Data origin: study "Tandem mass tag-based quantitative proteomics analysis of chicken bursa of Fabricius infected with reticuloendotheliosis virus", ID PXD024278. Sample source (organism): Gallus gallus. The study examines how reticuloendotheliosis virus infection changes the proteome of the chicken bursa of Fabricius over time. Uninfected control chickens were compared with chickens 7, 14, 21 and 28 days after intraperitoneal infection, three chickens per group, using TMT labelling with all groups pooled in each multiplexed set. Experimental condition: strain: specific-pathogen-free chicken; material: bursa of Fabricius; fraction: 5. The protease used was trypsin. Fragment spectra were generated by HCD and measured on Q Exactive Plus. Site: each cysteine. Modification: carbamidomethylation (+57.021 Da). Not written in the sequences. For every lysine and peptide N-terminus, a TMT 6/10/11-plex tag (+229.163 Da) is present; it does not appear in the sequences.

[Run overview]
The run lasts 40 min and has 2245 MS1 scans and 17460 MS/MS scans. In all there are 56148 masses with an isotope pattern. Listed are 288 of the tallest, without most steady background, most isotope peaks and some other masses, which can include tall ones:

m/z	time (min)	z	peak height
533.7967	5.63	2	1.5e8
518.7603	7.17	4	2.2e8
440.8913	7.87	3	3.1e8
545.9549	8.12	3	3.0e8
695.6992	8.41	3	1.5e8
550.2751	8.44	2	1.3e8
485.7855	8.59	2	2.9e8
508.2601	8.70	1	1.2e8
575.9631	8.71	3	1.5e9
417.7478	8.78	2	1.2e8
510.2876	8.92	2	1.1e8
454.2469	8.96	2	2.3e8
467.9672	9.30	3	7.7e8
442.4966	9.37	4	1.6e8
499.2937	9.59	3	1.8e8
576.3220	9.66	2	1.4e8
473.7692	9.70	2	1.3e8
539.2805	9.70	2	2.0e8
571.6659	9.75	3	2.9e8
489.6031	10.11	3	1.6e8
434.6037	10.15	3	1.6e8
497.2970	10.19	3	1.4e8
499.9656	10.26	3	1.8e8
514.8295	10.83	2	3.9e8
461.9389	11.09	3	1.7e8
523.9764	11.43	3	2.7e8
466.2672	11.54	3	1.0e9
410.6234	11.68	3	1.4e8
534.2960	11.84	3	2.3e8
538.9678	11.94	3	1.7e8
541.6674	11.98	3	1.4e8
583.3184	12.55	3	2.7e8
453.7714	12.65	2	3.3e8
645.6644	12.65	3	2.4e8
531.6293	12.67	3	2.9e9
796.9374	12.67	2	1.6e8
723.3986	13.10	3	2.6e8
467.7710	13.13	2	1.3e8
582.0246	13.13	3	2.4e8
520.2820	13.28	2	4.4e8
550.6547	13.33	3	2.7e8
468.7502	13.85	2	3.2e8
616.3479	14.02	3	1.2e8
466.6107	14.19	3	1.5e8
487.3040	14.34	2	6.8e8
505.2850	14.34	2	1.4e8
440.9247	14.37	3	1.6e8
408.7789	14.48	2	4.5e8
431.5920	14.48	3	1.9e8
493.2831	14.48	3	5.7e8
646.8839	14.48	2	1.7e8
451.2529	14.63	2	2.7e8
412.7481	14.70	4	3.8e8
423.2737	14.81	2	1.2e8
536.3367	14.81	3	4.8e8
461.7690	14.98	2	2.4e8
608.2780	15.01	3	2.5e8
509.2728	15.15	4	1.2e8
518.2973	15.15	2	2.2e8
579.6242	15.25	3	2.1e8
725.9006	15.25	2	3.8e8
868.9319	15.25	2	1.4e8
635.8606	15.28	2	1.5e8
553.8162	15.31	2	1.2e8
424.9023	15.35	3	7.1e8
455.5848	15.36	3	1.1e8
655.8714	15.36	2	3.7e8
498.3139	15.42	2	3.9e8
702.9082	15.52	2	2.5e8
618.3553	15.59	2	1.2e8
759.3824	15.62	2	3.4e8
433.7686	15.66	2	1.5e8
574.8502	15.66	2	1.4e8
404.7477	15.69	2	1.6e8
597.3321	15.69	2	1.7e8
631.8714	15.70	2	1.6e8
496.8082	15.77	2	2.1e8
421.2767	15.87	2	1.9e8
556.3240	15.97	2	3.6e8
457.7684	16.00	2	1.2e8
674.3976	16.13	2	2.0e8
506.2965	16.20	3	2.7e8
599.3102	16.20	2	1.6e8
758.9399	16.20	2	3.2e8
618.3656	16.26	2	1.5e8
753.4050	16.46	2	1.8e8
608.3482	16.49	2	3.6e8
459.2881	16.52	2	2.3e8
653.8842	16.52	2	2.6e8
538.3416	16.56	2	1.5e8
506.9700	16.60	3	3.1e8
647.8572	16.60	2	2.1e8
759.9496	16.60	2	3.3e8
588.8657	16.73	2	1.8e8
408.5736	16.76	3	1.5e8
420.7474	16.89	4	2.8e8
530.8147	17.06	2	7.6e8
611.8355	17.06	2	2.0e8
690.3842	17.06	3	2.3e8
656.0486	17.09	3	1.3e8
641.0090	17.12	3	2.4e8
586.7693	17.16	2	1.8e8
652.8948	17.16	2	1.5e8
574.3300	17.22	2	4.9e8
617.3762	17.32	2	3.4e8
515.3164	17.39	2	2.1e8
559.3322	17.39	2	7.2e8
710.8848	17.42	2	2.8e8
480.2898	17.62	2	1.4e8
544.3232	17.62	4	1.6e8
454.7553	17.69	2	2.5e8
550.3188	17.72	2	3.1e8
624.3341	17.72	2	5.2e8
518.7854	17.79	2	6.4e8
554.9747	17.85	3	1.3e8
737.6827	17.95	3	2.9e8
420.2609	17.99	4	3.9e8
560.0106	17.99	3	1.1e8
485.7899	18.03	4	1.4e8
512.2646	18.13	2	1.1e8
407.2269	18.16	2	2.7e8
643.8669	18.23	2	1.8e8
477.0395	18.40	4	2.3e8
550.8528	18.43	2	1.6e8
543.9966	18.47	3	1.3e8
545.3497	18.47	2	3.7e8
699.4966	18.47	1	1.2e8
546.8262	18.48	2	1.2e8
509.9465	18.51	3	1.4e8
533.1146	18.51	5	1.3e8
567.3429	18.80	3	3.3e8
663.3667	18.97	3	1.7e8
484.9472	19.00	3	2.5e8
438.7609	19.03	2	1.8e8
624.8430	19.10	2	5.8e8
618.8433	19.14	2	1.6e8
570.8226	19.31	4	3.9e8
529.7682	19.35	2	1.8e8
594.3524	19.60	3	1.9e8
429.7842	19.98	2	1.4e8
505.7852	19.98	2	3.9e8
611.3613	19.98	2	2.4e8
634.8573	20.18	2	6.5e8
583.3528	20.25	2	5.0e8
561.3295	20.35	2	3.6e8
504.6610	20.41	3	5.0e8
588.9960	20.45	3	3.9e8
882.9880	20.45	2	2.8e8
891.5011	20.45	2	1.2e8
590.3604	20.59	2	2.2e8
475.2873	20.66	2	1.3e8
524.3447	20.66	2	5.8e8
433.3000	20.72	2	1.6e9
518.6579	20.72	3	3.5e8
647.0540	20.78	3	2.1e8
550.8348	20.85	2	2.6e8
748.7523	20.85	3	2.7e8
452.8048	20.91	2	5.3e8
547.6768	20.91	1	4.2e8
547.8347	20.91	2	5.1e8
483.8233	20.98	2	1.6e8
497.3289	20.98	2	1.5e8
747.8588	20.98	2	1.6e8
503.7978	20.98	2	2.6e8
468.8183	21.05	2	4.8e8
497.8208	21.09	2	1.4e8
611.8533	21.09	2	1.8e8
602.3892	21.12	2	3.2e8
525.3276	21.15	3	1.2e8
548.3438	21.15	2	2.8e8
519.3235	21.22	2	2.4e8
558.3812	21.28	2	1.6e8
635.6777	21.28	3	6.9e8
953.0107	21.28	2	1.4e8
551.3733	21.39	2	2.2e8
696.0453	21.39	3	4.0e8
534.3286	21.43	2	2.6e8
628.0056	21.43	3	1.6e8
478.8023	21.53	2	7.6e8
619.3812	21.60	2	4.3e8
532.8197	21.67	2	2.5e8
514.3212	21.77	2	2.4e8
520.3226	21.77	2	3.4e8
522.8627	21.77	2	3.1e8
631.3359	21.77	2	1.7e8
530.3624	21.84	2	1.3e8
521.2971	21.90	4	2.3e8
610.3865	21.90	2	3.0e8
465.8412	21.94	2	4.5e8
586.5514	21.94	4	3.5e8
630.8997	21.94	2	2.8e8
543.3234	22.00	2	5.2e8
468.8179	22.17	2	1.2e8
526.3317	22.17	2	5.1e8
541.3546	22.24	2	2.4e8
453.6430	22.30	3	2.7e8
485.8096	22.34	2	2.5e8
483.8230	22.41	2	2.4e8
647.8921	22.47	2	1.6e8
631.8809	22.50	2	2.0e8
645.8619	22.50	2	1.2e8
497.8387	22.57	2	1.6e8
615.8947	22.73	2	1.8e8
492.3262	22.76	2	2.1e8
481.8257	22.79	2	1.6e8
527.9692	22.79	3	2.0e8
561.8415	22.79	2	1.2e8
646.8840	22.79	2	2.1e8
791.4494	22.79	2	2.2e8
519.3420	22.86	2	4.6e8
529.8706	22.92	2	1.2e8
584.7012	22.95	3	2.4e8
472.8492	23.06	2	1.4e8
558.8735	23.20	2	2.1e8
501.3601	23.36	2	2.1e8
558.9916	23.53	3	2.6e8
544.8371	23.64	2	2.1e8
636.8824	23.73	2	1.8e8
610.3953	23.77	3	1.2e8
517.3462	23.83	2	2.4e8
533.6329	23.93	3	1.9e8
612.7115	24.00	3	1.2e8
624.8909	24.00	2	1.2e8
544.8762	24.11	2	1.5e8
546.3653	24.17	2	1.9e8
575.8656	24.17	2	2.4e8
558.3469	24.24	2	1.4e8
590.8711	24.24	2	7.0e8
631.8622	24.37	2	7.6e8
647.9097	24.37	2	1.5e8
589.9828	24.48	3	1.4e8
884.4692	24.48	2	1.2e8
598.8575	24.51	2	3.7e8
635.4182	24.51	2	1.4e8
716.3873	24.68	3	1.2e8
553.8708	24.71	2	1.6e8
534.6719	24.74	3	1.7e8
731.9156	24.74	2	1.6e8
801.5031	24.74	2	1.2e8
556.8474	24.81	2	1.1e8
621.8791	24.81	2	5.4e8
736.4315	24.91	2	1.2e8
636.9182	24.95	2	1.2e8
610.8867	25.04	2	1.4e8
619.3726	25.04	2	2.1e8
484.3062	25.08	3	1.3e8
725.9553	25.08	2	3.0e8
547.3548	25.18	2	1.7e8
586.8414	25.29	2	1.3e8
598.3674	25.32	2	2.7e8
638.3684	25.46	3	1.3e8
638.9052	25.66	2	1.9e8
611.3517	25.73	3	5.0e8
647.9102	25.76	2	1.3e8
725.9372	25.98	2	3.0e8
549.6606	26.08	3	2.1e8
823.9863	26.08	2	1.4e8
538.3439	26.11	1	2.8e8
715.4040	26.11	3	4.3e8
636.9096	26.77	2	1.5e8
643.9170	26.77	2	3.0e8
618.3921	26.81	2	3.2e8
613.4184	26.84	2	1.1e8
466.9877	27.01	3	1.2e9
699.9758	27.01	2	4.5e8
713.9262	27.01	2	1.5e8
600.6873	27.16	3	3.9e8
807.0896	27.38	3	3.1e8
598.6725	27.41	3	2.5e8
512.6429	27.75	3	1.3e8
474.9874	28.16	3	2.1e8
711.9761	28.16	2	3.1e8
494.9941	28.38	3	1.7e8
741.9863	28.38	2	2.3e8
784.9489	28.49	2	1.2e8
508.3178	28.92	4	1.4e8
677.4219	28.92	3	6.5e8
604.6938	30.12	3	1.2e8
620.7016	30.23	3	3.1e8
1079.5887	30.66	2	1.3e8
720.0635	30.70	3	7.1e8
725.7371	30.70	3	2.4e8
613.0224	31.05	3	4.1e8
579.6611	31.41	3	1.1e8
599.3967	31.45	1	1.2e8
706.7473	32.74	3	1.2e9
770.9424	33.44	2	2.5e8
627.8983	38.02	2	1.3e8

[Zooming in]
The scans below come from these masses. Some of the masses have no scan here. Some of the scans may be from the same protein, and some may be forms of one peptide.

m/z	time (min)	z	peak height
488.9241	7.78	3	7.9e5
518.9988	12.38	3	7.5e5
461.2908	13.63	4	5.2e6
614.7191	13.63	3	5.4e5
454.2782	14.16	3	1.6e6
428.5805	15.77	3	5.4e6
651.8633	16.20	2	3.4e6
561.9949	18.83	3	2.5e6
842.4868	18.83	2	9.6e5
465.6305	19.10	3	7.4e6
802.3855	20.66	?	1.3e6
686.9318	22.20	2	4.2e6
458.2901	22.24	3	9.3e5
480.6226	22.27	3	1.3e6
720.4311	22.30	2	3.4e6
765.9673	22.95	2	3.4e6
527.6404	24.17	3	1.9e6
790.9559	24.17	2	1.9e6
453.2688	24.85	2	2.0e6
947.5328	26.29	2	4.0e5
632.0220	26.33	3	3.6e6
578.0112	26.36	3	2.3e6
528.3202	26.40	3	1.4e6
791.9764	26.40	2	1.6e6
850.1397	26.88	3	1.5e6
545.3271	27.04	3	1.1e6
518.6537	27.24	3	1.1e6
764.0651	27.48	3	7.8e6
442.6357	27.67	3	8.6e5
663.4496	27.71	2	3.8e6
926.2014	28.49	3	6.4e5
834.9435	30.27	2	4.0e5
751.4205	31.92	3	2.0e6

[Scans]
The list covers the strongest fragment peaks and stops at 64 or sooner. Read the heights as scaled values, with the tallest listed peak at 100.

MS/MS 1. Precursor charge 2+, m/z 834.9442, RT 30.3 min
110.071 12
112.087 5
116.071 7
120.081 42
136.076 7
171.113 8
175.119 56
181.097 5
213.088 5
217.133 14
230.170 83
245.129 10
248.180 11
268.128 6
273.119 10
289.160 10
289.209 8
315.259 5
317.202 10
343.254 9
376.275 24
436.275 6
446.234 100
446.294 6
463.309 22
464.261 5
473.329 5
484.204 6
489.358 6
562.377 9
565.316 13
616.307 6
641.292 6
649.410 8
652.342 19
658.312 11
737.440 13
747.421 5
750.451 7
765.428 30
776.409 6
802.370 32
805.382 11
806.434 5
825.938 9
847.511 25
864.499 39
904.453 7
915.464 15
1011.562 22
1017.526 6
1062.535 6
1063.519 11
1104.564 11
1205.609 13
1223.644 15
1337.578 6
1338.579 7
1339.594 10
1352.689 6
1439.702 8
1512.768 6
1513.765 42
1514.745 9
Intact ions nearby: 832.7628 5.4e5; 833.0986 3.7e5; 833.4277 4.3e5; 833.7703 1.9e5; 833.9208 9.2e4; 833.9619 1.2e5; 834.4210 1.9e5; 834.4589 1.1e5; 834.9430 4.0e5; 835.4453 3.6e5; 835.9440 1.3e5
Interpretation: SFTSLVFPN(+0.98)GVDR (very strong, 99%)
Interpreted peaks:
mz,ion
112.087,R-NH3 immonium
120.081,F immonium
175.119,y1
213.088,int PN(+0.98)
217.133,int FP-CO
230.170,whole tag
245.129,int FP
273.119,y2-NH3
289.209,a1
317.202,b1
436.275,a2
446.234,y4
484.204,int PN(+0.98)GVD
565.316,b3
641.292,y6-NH3
652.342,b4
658.312,y6
737.440,a5
747.421,b5-H2O
765.428,b5
805.382,y7
825.938,parent-H2O(2+)
864.499,b6
904.453,y8
1011.562,b7
1017.526,y9
1104.564,y10
1205.609,y11
1223.644,b9
1352.689,y12

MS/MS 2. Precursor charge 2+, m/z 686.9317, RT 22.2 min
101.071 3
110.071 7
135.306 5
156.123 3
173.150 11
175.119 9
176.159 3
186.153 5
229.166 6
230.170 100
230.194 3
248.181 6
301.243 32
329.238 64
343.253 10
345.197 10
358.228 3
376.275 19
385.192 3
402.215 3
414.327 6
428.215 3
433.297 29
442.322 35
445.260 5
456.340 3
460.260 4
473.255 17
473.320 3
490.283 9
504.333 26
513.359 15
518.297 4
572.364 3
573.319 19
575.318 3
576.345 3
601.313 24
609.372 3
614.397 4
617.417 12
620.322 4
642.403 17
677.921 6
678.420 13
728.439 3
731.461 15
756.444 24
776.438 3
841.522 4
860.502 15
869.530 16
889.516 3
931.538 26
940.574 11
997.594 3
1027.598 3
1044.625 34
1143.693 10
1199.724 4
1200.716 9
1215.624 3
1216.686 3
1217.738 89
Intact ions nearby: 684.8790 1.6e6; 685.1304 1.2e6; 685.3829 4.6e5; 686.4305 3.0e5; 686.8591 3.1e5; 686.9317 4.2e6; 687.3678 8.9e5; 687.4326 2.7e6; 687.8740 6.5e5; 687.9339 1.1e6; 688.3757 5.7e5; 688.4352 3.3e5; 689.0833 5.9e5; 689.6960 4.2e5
Interpretation: VIAENLAGK (very strong, 99%)
Interpreted peaks:
mz,ion
230.170,whole tag
301.243,a1
329.238,b1
376.275,y1
414.327,a2
428.215,int IAEN
433.297,y2
442.322,b2
504.333,y3
513.359,b3
617.417,y4
642.403,b4
677.921,parent-H2O(2+)
678.420,parent-NH3(2+)
731.461,y5
756.444,b5
860.502,y6
869.530,b6
931.538,y7
940.574,b7
997.594,b8
1027.598,y8-NH3
1044.625,y8

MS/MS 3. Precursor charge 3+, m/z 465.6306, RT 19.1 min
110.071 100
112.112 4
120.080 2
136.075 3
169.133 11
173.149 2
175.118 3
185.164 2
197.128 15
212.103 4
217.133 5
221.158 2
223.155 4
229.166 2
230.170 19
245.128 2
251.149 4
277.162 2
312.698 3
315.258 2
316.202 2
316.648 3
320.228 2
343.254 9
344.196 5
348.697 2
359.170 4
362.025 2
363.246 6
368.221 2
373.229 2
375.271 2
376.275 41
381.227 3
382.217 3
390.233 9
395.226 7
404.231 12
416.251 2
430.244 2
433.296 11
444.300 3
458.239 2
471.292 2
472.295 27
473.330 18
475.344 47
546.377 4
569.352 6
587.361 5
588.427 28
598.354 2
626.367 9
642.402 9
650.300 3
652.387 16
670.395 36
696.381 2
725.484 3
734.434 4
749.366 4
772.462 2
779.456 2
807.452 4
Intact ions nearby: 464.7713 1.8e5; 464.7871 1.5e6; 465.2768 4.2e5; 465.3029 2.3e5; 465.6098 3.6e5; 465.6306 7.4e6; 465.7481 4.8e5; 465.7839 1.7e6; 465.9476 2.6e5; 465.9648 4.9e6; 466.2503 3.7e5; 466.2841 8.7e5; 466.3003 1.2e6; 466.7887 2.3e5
Interpretation: LEPTHLVK (very strong, 99%)
Interpreted peaks:
mz,ion
110.071,H immonium
223.155,int HL-CO
230.170,whole tag
251.149,int HL
315.258,a1
343.254,b1
363.246,y4(2+)
376.275,y1
395.226,b5-H2O(2+)
404.231,b5(2+)
444.300,a2
472.295,b2
475.344,y2
569.352,b3
588.427,y3
642.402,a4
652.387,b4-H2O
670.395,b4
725.484,y4
779.456,a5
807.452,b5

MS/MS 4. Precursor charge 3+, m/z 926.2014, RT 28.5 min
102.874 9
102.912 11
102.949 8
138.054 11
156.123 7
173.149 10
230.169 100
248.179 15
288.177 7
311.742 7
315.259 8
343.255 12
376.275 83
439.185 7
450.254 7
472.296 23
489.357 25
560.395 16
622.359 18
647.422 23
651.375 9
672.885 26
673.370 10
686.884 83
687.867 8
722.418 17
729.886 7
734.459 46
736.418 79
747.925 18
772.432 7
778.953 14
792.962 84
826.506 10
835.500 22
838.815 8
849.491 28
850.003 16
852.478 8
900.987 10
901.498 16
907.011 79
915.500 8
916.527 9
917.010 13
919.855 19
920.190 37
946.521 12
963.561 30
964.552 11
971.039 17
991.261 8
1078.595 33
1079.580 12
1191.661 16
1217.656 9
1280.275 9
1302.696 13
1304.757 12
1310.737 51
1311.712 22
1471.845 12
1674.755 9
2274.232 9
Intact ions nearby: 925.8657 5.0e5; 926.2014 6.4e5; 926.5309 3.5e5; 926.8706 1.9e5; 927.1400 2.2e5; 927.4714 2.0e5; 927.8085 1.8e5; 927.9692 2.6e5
Interpretation: IEWNKNEVLIDQTSSALK picked at isotope +1 (very strong, 99%)
Interpreted peaks:
mz,ion
230.169,whole tag
315.259,a1
343.255,b1
376.275,y1
472.296,b2
489.357,y2
560.395,y3
622.359,b6(2+)
647.422,y4
686.884,b7(2+)
734.459,y5
736.418,b8(2+)
772.432,int WNKN
792.962,b9(2+)
835.500,y6
849.491,b10(2+)
907.011,b11(2+)
919.855,parent-H2O(3+)
920.190,parent-NH3(3+)
963.561,y7
971.039,b12(2+)
1078.595,y8
1191.661,y9
1304.757,y10
1471.845,b8

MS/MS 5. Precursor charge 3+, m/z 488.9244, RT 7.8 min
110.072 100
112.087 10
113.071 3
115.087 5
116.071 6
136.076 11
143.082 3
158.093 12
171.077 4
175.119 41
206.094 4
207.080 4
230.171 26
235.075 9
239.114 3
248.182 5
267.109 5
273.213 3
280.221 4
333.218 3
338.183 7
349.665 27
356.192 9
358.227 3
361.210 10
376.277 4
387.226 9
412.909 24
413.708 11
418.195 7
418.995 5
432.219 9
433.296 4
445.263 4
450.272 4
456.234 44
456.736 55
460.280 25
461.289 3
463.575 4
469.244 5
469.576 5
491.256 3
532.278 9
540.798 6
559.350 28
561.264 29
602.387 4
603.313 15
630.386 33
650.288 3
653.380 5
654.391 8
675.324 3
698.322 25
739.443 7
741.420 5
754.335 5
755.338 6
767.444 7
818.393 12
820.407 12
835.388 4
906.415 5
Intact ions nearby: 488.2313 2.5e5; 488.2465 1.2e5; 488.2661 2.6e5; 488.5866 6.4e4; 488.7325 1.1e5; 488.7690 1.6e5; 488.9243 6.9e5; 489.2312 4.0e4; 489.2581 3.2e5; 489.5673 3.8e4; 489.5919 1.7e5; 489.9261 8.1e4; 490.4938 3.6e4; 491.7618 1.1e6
Interpretation: MVVAHHEQER (very strong, 99%)
Interpreted peaks:
mz,ion
110.072,H immonium
112.087,R-NH3 immonium
158.093,y1-NH3
175.119,y1
230.171,whole tag
239.114,int HE-CO
267.109,int HE
333.218,a1
349.665,y5(2+)
361.210,b1
418.195,y6(2+)
432.219,y3
460.280,b2
559.350,b3
561.264,y4
602.387,a4
630.386,b4
698.322,y5
767.444,b5
835.388,y6
906.415,y7

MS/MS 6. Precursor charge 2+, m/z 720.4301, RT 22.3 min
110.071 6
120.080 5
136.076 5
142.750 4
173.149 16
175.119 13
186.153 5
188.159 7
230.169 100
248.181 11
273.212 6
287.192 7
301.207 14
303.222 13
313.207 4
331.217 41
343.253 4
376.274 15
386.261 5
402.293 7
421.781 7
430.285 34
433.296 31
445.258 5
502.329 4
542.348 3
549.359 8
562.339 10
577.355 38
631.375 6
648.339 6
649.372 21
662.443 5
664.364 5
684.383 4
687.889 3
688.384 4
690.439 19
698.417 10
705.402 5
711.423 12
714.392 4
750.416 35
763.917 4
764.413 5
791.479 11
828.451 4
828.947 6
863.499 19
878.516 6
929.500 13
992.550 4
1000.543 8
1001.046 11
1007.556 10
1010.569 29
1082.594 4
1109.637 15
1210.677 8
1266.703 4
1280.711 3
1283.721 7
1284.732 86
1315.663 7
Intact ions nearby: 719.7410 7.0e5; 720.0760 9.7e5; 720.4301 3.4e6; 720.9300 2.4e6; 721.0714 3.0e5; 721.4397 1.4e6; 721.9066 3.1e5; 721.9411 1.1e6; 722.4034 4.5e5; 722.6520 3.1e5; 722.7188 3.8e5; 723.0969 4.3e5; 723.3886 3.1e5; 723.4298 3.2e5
Interpretation: TVFITSEGK (very strong, 99%)
Interpreted peaks:
mz,ion
120.080,F immonium
230.169,whole tag
303.222,a1
331.217,b1
376.274,y1
402.293,a2
430.285,b2
433.296,y2
549.359,a3
562.339,y3
577.355,b3
649.372,y4
662.443,a4
690.439,b4
711.423,parent-H2O(2+)
750.416,y5
791.479,b5
863.499,y6
878.516,b6
992.550,y7-H2O
1007.556,b7
1010.569,y7
1109.637,y8

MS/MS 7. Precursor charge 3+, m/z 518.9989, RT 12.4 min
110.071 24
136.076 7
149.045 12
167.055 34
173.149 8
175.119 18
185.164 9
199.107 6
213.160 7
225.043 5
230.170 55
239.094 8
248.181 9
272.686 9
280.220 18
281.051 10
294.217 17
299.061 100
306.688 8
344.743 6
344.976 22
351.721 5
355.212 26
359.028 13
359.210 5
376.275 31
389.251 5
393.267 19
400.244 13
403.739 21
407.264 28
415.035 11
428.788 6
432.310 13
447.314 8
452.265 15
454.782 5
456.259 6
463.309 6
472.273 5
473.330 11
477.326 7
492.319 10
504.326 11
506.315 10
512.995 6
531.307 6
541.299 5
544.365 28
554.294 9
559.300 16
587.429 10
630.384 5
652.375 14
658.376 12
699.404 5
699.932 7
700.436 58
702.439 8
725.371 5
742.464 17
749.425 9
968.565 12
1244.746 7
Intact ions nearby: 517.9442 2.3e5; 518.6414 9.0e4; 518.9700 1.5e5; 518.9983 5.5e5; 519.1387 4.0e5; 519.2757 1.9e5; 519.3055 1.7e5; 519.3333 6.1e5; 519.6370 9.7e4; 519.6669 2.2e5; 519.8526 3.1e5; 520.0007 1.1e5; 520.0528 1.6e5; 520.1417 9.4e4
Interpretation: KPEPTPAK (strong, 95%)
Interpreted peaks:
mz,ion
230.170,whole tag
272.686,y3(2+)
294.217,b1(2+)
376.275,y1
407.264,b3(2+)
447.314,y2
506.315,b5(2+)
512.995,parent-H2O(3+)
544.365,y3
587.429,b1
742.464,y5
968.565,y7

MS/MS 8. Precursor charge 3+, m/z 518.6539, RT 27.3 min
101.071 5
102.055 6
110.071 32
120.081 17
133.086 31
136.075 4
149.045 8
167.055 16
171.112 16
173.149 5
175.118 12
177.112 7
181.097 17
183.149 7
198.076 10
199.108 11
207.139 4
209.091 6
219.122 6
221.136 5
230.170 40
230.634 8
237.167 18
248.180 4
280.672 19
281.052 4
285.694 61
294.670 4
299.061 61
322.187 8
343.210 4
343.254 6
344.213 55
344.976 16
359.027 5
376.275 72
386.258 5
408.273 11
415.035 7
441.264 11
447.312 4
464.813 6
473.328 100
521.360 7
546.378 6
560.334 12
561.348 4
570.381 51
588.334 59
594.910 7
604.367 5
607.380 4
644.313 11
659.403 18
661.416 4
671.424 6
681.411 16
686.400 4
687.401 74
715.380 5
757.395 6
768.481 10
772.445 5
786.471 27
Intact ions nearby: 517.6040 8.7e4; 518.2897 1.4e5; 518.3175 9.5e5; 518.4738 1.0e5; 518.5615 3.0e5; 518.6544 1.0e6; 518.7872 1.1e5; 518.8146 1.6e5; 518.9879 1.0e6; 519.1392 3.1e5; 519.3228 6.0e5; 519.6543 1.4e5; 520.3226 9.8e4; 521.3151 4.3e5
Interpretation: NPFVVPTPPK (very strong, 99%)
Interpreted peaks:
mz,ion
120.081,F immonium
171.112,int PT-CO
181.097,int PT-H2O
199.108,int PT
230.170,whole tag
237.167,y2(2+)
285.694,y3(2+)
344.213,b1
376.275,y1
441.264,b2
473.328,y2
560.334,a3
570.381,y3
588.334,b3
659.403,a4
671.424,y4
687.401,b4
768.481,y5
786.471,b5

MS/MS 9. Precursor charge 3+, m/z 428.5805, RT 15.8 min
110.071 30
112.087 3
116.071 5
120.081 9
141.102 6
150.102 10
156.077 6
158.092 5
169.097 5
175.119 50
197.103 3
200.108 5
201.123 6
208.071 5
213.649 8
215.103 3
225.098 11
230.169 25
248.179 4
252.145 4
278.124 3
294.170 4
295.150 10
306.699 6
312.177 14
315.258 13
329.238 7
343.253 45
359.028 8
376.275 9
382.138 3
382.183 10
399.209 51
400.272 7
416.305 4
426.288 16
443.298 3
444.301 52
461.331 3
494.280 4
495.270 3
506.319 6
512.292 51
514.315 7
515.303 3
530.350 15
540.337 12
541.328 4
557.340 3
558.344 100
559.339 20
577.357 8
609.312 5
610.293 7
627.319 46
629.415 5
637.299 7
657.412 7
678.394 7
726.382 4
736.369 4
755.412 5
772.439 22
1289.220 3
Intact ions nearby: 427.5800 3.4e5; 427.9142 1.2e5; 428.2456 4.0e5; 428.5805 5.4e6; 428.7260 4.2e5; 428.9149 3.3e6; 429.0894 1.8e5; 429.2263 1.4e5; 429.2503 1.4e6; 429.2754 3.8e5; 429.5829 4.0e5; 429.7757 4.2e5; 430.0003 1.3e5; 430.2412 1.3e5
Interpretation: LTNVDLSHR (very strong, 99%)
Interpreted peaks:
mz,ion
110.071,H immonium
112.087,R-NH3 immonium
158.092,y1-NH3
175.119,y1
197.103,int SH-CO
200.108,y3(2+)
201.123,int LS
215.103,int VD
225.098,int SH
230.169,whole tag
295.150,y2-NH3
312.177,y2
315.258,a1
343.253,b1
382.183,y3-NH3
399.209,y3
416.305,a2
426.288,b2-H2O
444.301,b2
494.280,y4-H2O
495.270,y4-NH3
512.292,y4
530.350,a3
540.337,b3-H2O
558.344,b3
609.312,y5-H2O
610.293,y5-NH3
627.319,y5
629.415,a4
657.412,b4
726.382,y6
755.412,b5-NH3
772.439,b5

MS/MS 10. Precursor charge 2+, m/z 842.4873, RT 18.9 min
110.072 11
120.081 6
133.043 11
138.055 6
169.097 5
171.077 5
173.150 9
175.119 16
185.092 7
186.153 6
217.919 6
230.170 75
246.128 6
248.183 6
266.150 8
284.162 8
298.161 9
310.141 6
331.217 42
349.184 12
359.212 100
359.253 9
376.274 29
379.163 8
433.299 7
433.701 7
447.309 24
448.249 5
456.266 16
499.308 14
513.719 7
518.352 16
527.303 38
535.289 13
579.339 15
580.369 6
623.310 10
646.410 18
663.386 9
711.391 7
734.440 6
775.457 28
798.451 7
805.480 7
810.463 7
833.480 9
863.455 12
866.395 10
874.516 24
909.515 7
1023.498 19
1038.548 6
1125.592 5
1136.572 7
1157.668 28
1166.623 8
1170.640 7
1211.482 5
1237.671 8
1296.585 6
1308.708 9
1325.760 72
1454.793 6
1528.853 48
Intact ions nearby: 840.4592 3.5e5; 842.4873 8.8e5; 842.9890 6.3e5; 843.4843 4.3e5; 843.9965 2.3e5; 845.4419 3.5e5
Interpretation: EPAPSVVEQAAK (very strong, 99%)
Interpreted peaks:
mz,ion
169.097,int PA
185.092,int PS
230.170,whole tag
266.150,int PAP
284.162,int PSV
331.217,a1
359.212,b1
359.253,y1-NH3
376.274,y1
447.309,y2
456.266,b2
499.308,a3
518.352,y3
527.303,b3
579.339,y9(2+)
646.410,y4
663.386,y11(2+)
711.391,b5
775.457,y5
810.463,b6
833.480,parent-H2O(2+)
874.516,y6
909.515,b7
1038.548,b8
1157.668,y9
1166.623,b9
1237.671,b10
1308.708,b11
1325.760,y11

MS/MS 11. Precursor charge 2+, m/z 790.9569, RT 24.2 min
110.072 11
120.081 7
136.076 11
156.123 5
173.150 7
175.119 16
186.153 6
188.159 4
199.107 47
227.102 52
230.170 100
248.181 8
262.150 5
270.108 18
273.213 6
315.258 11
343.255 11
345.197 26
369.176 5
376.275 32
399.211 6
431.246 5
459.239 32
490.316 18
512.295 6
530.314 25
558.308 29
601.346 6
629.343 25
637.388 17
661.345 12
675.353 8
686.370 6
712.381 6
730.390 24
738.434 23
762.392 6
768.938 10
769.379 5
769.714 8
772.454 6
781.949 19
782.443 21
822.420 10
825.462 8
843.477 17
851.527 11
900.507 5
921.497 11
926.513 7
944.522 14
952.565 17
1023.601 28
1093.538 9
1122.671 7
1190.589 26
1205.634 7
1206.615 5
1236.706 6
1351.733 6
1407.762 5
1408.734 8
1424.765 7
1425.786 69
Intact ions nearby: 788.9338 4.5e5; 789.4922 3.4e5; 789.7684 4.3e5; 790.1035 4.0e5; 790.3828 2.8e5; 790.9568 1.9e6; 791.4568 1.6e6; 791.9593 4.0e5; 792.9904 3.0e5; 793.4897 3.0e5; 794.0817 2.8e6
Interpretation: DNVATLTFNK (very strong, 99%)
Interpreted peaks:
mz,ion
120.081,F immonium
230.170,whole tag
345.197,b1
376.275,y1
431.246,a2
459.239,b2
490.316,y2
530.314,a3
558.308,b3
601.346,a4
629.343,b4
637.388,y3
712.381,b5-H2O
730.390,b5
738.434,y4
781.949,parent-H2O(2+)
782.443,parent-NH3(2+)
825.462,b6-H2O
843.477,b6
926.513,b7-H2O
944.522,b7
952.565,y6
1023.601,y7
1122.671,y8
1205.634,b9
1236.706,y9

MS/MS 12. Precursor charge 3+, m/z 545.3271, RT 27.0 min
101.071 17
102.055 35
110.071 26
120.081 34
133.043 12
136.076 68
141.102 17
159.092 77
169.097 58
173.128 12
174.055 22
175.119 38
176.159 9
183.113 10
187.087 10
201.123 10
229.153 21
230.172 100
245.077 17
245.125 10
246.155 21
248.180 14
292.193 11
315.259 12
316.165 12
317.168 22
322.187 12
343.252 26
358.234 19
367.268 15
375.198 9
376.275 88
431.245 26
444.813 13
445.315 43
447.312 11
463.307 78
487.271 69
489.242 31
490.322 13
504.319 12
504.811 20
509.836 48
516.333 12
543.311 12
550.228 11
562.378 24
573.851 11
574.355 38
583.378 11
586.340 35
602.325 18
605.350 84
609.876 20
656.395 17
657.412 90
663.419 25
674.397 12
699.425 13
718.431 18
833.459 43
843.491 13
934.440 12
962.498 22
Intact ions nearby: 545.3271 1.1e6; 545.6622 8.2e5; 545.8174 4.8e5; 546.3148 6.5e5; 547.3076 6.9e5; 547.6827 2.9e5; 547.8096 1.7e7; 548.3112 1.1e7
Interpretation: NSILWQTVSK (very strong, 99%)
Interpreted peaks:
mz,ion
101.071,Q immonium
159.092,W immonium
230.172,whole tag
376.275,y1
431.245,b2
463.307,y2
516.333,a3
562.378,y3
657.412,b4
663.419,y4
843.491,b5

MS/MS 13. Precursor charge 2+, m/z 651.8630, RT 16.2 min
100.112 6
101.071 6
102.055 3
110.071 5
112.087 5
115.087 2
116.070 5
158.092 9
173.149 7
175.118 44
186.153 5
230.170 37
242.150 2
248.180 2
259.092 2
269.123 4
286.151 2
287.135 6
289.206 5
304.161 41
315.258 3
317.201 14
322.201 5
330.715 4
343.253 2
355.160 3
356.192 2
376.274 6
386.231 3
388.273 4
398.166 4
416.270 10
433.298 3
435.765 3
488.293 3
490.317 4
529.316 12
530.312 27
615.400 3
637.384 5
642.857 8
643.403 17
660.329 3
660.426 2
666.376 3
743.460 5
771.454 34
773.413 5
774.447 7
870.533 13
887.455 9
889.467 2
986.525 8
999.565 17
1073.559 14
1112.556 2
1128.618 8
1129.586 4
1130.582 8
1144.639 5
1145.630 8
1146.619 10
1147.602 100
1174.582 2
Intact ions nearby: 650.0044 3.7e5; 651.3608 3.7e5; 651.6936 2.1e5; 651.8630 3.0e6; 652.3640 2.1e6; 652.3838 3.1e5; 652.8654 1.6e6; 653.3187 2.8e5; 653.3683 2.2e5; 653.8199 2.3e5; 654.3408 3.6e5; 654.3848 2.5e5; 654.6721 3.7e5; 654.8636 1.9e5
Interpretation: SVNLQVEER (very strong, 99%)
Interpreted peaks:
mz,ion
101.071,Q immonium
102.055,E immonium
112.087,R-NH3 immonium
158.092,y1-NH3
175.118,y1
230.170,whole tag
242.150,int LQ
259.092,int EE
286.151,y2-H2O
287.135,y2-NH3
289.206,a1
304.161,y2
317.201,b1
356.192,int NLQ
388.273,a2
416.270,b2
530.312,b3
642.857,parent-H2O(2+)
660.329,y5
743.460,a5
771.454,b5
773.413,y6
887.455,y7
986.525,y8
999.565,b7

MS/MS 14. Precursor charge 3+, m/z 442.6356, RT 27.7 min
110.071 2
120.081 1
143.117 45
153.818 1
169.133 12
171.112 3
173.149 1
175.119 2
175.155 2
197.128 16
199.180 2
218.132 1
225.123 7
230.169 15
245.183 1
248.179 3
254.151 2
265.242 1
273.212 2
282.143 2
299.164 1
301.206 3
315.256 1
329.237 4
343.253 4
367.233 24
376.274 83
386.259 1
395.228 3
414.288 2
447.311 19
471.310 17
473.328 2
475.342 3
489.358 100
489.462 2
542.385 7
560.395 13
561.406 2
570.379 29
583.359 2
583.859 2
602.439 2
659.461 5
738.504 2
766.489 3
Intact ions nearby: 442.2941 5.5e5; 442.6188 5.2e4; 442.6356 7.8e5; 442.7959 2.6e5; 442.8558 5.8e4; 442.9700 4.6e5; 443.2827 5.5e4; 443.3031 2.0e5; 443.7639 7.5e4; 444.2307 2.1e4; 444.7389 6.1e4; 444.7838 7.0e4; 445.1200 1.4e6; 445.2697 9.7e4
Interpretation: ALGVPVIAK (very strong, 99%)
Interpreted peaks:
mz,ion
230.169,whole tag
273.212,a1
301.206,b1
367.233,int LGVP
376.274,y1
414.288,b2
447.311,y2
471.310,b3
542.385,y3-H2O
560.395,y3
570.379,b4
659.461,y4

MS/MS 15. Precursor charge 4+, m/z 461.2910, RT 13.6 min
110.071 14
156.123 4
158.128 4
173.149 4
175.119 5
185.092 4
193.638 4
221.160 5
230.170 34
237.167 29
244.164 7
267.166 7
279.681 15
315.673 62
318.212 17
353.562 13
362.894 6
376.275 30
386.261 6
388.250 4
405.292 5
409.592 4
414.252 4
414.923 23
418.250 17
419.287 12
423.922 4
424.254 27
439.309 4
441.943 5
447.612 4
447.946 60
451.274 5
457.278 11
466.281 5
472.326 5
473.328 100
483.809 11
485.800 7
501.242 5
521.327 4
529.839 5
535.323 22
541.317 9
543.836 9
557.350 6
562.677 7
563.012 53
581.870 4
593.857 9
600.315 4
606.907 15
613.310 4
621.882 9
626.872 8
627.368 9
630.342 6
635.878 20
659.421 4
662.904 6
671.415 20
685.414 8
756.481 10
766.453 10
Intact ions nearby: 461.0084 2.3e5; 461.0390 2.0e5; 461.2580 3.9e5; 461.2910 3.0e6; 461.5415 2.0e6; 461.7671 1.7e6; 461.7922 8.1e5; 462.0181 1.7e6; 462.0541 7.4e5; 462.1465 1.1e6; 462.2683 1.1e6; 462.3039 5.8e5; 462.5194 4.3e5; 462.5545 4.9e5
Interpretation: REDVKPSVPK (very strong, 99%)
Interpreted peaks:
mz,ion
185.092,int PS
193.638,b1(2+)
230.170,whole tag
237.167,y2(2+)
315.673,b3(2+)
362.894,b5(3+)
376.275,y1
424.254,b7(3+)
457.278,b8(3+)
473.328,y2
535.323,b5-NH3(2+)
543.836,b5(2+)
606.907,y7(2+)
613.310,b3-NH3
626.872,b7-H2O(2+)
627.368,b7-NH3(2+)
630.342,b3
635.878,b7(2+)
659.421,y4
685.414,b8(2+)
756.481,y5

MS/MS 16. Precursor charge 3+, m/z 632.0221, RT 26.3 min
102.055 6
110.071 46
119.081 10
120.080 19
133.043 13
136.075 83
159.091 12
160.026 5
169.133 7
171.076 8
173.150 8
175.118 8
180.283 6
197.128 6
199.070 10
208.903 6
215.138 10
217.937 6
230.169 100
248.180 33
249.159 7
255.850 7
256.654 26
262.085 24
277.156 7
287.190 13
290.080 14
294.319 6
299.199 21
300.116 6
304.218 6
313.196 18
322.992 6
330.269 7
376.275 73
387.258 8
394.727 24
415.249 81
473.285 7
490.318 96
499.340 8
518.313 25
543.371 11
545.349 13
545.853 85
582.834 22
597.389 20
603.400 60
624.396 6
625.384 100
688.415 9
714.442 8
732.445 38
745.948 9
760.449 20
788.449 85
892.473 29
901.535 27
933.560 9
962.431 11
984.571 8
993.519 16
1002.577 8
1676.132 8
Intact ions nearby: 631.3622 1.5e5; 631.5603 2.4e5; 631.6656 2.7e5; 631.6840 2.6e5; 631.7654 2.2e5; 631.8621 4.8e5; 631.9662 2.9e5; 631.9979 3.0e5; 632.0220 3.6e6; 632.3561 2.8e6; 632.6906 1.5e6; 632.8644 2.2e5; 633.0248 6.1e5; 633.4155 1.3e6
Interpretation: GQPLYLTCELNK (very strong, 99%)
Interpreted peaks:
mz,ion
102.055,E immonium
133.043,C(cam) immonium
136.075,Y immonium
197.128,int LT-H2O
215.138,int LT
230.169,whole tag
249.159,int LY-CO
262.085,int TC
277.156,int LY
287.190,b1
290.080,int CE
376.275,y1
387.258,a2
415.249,b2
490.318,y2
597.389,a4
603.400,y3
625.384,b4
732.445,y4
760.449,a5
788.449,b5
892.473,y5
901.535,b6
984.571,b7-H2O
993.519,y6
1002.577,b7

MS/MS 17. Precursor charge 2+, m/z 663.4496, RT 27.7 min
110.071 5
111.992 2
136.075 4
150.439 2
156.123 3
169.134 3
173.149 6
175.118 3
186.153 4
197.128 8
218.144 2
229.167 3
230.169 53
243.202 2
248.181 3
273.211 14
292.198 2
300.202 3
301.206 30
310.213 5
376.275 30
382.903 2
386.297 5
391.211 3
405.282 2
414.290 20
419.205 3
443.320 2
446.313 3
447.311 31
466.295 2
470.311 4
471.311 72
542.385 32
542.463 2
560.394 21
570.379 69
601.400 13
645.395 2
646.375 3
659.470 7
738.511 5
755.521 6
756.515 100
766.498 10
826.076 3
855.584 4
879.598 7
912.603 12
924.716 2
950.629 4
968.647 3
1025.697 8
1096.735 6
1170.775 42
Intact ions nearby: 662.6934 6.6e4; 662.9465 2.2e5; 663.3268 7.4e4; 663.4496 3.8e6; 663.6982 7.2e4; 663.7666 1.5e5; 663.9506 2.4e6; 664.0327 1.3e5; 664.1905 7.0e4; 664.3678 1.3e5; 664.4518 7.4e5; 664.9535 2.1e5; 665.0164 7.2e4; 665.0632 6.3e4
The same neutral mass as scan 14, in a different charge state and at about the same time. Recurring here: scan 14's b1, b2, b3, b4, y1, y2 and y3.
Interpretation: ALGVPVIAK (very strong, 99%)
Interpreted peaks:
mz,ion
169.134,int VP-CO
197.128,int VP
230.169,whole tag
273.211,a1
301.206,b1
310.213,int PVI
376.275,y1
386.297,a2
414.290,b2
443.320,a3
447.311,y2
471.311,b3
542.385,y3-H2O
560.394,y3
570.379,b4
756.515,y5
766.498,b6
855.584,y6
912.603,y7
950.629,b8
1025.697,y8

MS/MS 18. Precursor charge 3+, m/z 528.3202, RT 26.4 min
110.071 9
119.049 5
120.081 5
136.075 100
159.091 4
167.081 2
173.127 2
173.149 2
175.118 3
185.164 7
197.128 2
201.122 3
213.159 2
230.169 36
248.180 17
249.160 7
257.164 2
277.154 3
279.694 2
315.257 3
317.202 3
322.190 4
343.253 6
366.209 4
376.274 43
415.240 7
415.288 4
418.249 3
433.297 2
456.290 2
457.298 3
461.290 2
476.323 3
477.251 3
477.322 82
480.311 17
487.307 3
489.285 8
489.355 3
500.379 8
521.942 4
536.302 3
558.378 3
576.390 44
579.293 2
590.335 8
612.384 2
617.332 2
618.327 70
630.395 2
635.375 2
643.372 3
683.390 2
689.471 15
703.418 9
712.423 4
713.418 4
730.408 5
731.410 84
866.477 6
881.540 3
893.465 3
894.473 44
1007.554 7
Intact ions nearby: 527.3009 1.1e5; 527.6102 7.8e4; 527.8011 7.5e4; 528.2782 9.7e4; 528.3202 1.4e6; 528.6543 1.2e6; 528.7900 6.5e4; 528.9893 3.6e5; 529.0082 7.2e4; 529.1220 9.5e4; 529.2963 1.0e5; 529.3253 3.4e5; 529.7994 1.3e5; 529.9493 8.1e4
Interpretation: STAELYLVTK (very strong, 99%)
Interpreted peaks:
mz,ion
136.075,Y immonium
173.127,int VT-CO
185.164,int LV-CO
201.122,int VT
213.159,int LV
230.169,whole tag
249.160,int LY-CO
277.154,int LY
279.694,y3-H2O(2+)
317.202,b1
376.274,y1
418.249,b2
461.290,a3
477.322,y2
489.285,b3
558.378,y3-H2O
576.390,y3
590.335,a4
618.327,b4
689.471,y4
703.418,a5
731.410,b5
866.477,a6
894.473,b6
1007.554,b7

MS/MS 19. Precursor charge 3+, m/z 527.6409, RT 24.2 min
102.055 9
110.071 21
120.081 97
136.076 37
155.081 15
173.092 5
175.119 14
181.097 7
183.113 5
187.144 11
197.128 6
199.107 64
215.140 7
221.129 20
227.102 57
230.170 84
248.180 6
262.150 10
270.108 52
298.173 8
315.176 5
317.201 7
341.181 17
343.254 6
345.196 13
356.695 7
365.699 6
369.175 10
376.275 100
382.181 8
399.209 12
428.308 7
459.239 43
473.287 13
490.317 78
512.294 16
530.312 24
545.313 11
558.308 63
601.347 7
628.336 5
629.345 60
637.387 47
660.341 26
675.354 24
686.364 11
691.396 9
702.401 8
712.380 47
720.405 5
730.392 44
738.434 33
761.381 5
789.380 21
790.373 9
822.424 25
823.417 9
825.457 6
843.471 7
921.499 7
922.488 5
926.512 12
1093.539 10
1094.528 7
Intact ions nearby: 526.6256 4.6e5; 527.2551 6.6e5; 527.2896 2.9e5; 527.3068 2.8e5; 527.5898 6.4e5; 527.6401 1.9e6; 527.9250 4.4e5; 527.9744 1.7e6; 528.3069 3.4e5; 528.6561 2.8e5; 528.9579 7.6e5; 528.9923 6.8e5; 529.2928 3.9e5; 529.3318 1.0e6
Same neutral mass as scan 11, at another charge and at about the same time. Recurring here: scan 11's b3, b4, b5, b6, y1, y2, y3 and y4.
Interpretation: DNVATLTFNK (very strong, 99%)
Interpreted peaks:
mz,ion
120.081,F immonium
155.081,int AT-H2O
173.092,int AT
187.144,int TL-CO
197.128,int TL-H2O
215.140,int TL
230.170,whole tag
317.201,a1
345.196,b1
376.275,y1
459.239,b2
473.287,y2-NH3
490.317,y2
530.312,a3
558.308,b3
601.347,a4
629.345,b4
637.387,y3
702.401,a5
712.380,b5-H2O
730.392,b5
738.434,y4
825.457,b6-H2O
843.471,b6
926.512,b7-H2O

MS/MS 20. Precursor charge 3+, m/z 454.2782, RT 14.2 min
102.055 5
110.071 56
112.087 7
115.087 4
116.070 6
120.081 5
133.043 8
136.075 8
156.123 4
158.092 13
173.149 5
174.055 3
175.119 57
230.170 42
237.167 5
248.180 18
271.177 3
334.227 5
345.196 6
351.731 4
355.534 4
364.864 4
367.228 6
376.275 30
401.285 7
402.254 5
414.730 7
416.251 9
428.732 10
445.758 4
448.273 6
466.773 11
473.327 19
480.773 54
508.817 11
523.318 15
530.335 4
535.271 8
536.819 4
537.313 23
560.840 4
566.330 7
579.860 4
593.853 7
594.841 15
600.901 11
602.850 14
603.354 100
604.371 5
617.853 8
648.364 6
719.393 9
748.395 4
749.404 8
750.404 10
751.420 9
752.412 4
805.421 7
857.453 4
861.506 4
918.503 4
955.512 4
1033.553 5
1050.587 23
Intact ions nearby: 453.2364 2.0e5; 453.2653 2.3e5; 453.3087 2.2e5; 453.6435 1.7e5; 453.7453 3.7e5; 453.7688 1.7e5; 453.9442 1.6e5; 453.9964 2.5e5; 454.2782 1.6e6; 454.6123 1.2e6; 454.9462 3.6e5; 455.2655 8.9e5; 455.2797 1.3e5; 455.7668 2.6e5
Interpretation: DKEEIIR (very strong, 99%)
Interpreted peaks:
mz,ion
102.055,E immonium
112.087,R-NH3 immonium
158.092,y1-NH3
175.119,y1
230.170,whole tag
271.177,y2-NH3
345.196,b1
351.731,b2(2+)
401.285,y3
416.251,b3(2+)
448.273,parent-H2O(3+)
480.773,b4(2+)
508.817,y6(2+)
537.313,b5(2+)
593.853,b6(2+)

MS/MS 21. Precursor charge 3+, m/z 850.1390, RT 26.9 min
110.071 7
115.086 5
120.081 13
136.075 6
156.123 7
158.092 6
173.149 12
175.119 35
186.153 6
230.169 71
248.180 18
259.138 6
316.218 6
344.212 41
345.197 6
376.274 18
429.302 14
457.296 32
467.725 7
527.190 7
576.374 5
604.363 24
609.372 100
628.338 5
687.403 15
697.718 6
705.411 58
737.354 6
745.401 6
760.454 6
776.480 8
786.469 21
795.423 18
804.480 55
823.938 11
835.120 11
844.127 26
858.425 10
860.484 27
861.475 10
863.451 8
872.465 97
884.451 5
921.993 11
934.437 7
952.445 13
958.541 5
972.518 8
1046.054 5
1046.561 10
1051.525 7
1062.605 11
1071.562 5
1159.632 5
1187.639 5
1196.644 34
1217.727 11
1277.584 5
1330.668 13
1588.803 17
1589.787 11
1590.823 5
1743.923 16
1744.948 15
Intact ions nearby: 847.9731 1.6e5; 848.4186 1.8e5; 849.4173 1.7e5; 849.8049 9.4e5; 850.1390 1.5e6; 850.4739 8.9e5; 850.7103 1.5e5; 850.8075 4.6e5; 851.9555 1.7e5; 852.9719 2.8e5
Interpretation: NLFTVPGPCDKPTVSSITR picked at isotope +1 (very strong, 99%)
Interpreted peaks:
mz,ion
120.081,F immonium
158.092,y1-NH3
175.119,y1
230.169,whole tag
259.138,y2-NH3
316.218,a1
344.212,b1
429.302,a2
457.296,b2
527.190,int PGPCD
576.374,a3
604.363,b3
609.372,y9(2+)
687.403,b4-H2O
705.411,b4
776.480,a5
786.469,b5-H2O
795.423,y12(2+)
804.480,b5
823.938,y13(2+)
844.127,parent-NH3(3+)
860.484,y8
863.451,y14-H2O(2+)
872.465,y14(2+)
884.451,int PGPCDK
921.993,y15(2+)
972.518,y16(2+)
1046.054,y17(2+)
1046.561,y17(2+) 13C
1071.562,b16-NH3(2+)
1217.727,y9
1330.668,b10
1743.923,y14

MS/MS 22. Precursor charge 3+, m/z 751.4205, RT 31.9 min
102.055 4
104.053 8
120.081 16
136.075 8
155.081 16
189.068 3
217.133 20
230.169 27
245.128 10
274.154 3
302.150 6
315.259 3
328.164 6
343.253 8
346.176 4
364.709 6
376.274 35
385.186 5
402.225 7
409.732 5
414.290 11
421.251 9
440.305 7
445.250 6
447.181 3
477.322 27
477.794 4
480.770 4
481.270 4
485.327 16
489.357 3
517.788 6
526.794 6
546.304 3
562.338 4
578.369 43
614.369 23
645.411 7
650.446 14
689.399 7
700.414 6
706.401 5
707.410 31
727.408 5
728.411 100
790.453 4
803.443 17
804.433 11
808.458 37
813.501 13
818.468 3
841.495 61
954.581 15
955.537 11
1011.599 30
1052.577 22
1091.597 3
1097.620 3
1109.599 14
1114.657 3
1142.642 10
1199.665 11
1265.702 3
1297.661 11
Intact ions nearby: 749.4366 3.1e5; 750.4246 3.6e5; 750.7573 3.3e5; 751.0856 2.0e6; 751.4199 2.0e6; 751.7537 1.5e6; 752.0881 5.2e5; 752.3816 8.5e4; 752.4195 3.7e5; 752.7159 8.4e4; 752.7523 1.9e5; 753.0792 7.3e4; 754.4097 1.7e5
Interpretation: IAAENIIGMGPFTETTK picked at isotope +1 (very strong, 99%)
Interpreted peaks:
mz,ion
102.055,E immonium
104.053,M immonium
120.081,F immonium
155.081,int GP
189.068,int GM
217.133,int PF-CO
230.169,whole tag
245.128,int PF
302.150,int IGM
315.259,a1
328.164,int PFT-H2O
343.253,b1
346.176,int PFT
376.274,y1
414.290,b2
477.322,y2
485.327,b3
517.788,y7-H2O(2+)
526.794,y7(2+)
546.304,y8-H2O(2+)
578.369,y3
614.369,b4
689.399,y4-H2O
700.414,a5
707.410,y4
728.411,b5
790.453,y5-H2O
808.458,y5
813.501,a6
841.495,b6
954.581,b7
1011.599,b8
1052.577,y7
1091.597,y8-H2O
1109.599,y8
1142.642,b9
1199.665,b10
1297.661,y10

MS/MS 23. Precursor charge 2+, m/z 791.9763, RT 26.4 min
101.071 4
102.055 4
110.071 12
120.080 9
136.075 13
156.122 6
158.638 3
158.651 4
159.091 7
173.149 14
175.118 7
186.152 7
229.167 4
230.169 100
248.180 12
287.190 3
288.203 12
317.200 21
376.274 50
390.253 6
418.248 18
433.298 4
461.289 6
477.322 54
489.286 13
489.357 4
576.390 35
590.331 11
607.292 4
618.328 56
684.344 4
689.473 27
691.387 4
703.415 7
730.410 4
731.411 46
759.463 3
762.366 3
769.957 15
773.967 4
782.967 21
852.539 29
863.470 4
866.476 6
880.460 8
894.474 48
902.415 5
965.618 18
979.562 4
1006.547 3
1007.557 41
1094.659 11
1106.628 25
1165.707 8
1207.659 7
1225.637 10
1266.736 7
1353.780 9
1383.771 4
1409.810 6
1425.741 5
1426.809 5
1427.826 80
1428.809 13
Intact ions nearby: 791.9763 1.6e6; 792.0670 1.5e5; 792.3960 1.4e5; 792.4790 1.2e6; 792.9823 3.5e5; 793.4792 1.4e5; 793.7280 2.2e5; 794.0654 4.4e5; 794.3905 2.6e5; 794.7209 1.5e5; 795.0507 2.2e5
Same neutral mass as scan 18, in a different charge state and at about the same time. Shared peaks include scan 18's b4, b5, b6, b7, y1, y2, y3 and y4.
Interpretation: STAELYLVTK (very strong, 99%)
Interpreted peaks:
mz,ion
102.055,E immonium
136.075,Y immonium
230.169,whole tag
317.200,b1
376.274,y1
390.253,a2
418.248,b2
461.289,a3
477.322,y2
489.286,b3
576.390,y3
590.331,a4
618.328,b4
689.473,y4
703.415,a5
731.411,b5
782.967,parent-H2O(2+)
852.539,y5
866.476,a6
894.474,b6
965.618,y6
979.562,a7
1007.557,b7
1094.659,y7
1106.628,b8
1165.707,y8
1266.736,y9

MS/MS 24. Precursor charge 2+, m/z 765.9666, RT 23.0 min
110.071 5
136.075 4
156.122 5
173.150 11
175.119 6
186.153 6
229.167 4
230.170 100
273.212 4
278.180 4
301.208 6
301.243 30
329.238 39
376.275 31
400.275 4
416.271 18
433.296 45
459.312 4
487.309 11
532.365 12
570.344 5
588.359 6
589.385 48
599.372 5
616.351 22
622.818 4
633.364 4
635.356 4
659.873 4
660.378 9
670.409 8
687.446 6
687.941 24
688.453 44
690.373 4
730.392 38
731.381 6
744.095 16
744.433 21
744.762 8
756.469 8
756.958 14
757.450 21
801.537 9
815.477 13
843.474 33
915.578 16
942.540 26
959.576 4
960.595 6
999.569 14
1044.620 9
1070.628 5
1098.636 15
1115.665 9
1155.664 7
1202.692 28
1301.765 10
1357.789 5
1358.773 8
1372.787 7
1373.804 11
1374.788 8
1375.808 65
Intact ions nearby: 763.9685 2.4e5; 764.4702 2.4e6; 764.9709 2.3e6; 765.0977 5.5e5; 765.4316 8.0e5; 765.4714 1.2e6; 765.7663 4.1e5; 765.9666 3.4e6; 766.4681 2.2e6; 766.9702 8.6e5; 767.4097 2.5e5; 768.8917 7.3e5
Interpretation: VSAENIVGVGK (very strong, 99%)
Interpreted peaks:
mz,ion
230.170,whole tag
301.243,a1
329.238,b1
376.275,y1
416.271,b2
433.296,y2
459.312,a3
487.309,b3
532.365,y3
589.385,y4
616.351,b4
688.453,y5
730.392,b5
756.958,parent-H2O(2+)
757.450,parent-NH3(2+)
801.537,y6
815.477,a6
843.474,b6
915.578,y7
942.540,b7
999.569,b8
1044.620,y8
1098.636,b9
1115.665,y9
1155.664,b10
1202.692,y10

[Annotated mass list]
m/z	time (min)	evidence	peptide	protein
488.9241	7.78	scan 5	MVVAHHEQER	Titin (A0A8V0ZUU8)
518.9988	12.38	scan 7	KPEPTPAK	Titin (A0A8V0ZUU8)
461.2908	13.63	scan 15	REDVKPSVPK	Titin (A0A8V0ZUU8)
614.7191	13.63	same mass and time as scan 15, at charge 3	REDVKPSVPK	Titin (A0A8V0ZUU8)
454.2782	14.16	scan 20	DKEEIIR	Titin (A0A8V0ZUU8)
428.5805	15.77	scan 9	LTNVDLSHR	Titin (A0A8V0ZUU8)
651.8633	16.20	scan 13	SVNLQVEER	Titin (A0A8V0ZUU8)
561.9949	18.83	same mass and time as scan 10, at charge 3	EPAPSVVEQAAK	Titin (A0A8V0ZUU8)
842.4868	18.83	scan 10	EPAPSVVEQAAK	Titin (A0A8V0ZUU8)
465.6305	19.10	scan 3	LEPTHLVK	Titin (A0A8V0ZUU8)
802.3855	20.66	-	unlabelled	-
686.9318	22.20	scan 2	VIAENLAGK	Titin (A0A8V0ZUU8)
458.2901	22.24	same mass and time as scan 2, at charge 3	VIAENLAGK	Titin (A0A8V0ZUU8)
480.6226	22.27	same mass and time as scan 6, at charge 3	TVFITSEGK	Titin (A0A8V0ZUU8)
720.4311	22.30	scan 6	TVFITSEGK	Titin (A0A8V0ZUU8)
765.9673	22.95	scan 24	VSAENIVGVGK	Titin (A0A8V0ZUU8)
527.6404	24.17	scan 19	DNVATLTFNK	Titin (A0A8V0ZUU8)
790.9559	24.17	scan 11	DNVATLTFNK	Titin (A0A8V0ZUU8)
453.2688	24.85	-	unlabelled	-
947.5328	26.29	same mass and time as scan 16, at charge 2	GQPLYLTCELNK	Titin (A0A8V0ZUU8)
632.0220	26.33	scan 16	GQPLYLTCELNK	Titin (A0A8V0ZUU8)
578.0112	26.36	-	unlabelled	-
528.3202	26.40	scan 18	STAELYLVTK	Titin (A0A8V0ZUU8)
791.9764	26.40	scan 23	STAELYLVTK	Titin (A0A8V0ZUU8)
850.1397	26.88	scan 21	NLFTVPGPCDKPTVSSITR picked at isotope +1	Titin (A0A8V0ZUU8)
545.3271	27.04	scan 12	NSILWQTVSK	Titin (A0A8V0ZUU8)
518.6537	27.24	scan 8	NPFVVPTPPK	Titin (A0A8V0ZUU8)
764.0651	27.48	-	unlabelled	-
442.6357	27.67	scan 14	ALGVPVIAK	Titin (A0A8V0ZUU8)
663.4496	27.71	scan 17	ALGVPVIAK	Titin (A0A8V0ZUU8)
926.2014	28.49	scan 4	IEWNKNEVLIDQTSSALK picked at isotope +1	Titin (A0A8V0ZUU8)
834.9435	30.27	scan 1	SFTSLVFPN(+0.98)GVDR	Titin (A0A8V0ZUU8)
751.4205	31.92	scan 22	IAAENIIGMGPFTETTK picked at isotope +1	Titin (A0A8V0ZUU8)

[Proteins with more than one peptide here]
- Scans 1, 2, 3, 4, 5, 6, 7, 8, 9, 10, 11, 12, 13, 14, 15, 16, 17, 18, 19, 20, 21, 22, 23 and 24: 21 peptides of Titin (A0A8V0ZUU8). These scans cover residues 426-437, 541-550, 4701-4708, 5503-5511, 6042-6048, 6527-6536, 8935-8943, 9311-9320, 10930-10937, 11428-11437, 13011-13022, 13401-13409, 17217-17234, 18099-18117, 18477-18493, 23089-23098, 23121-23129, 25602-25611, 26086-26094, 26367-26377 and 32871-32883 of its 35040 residues.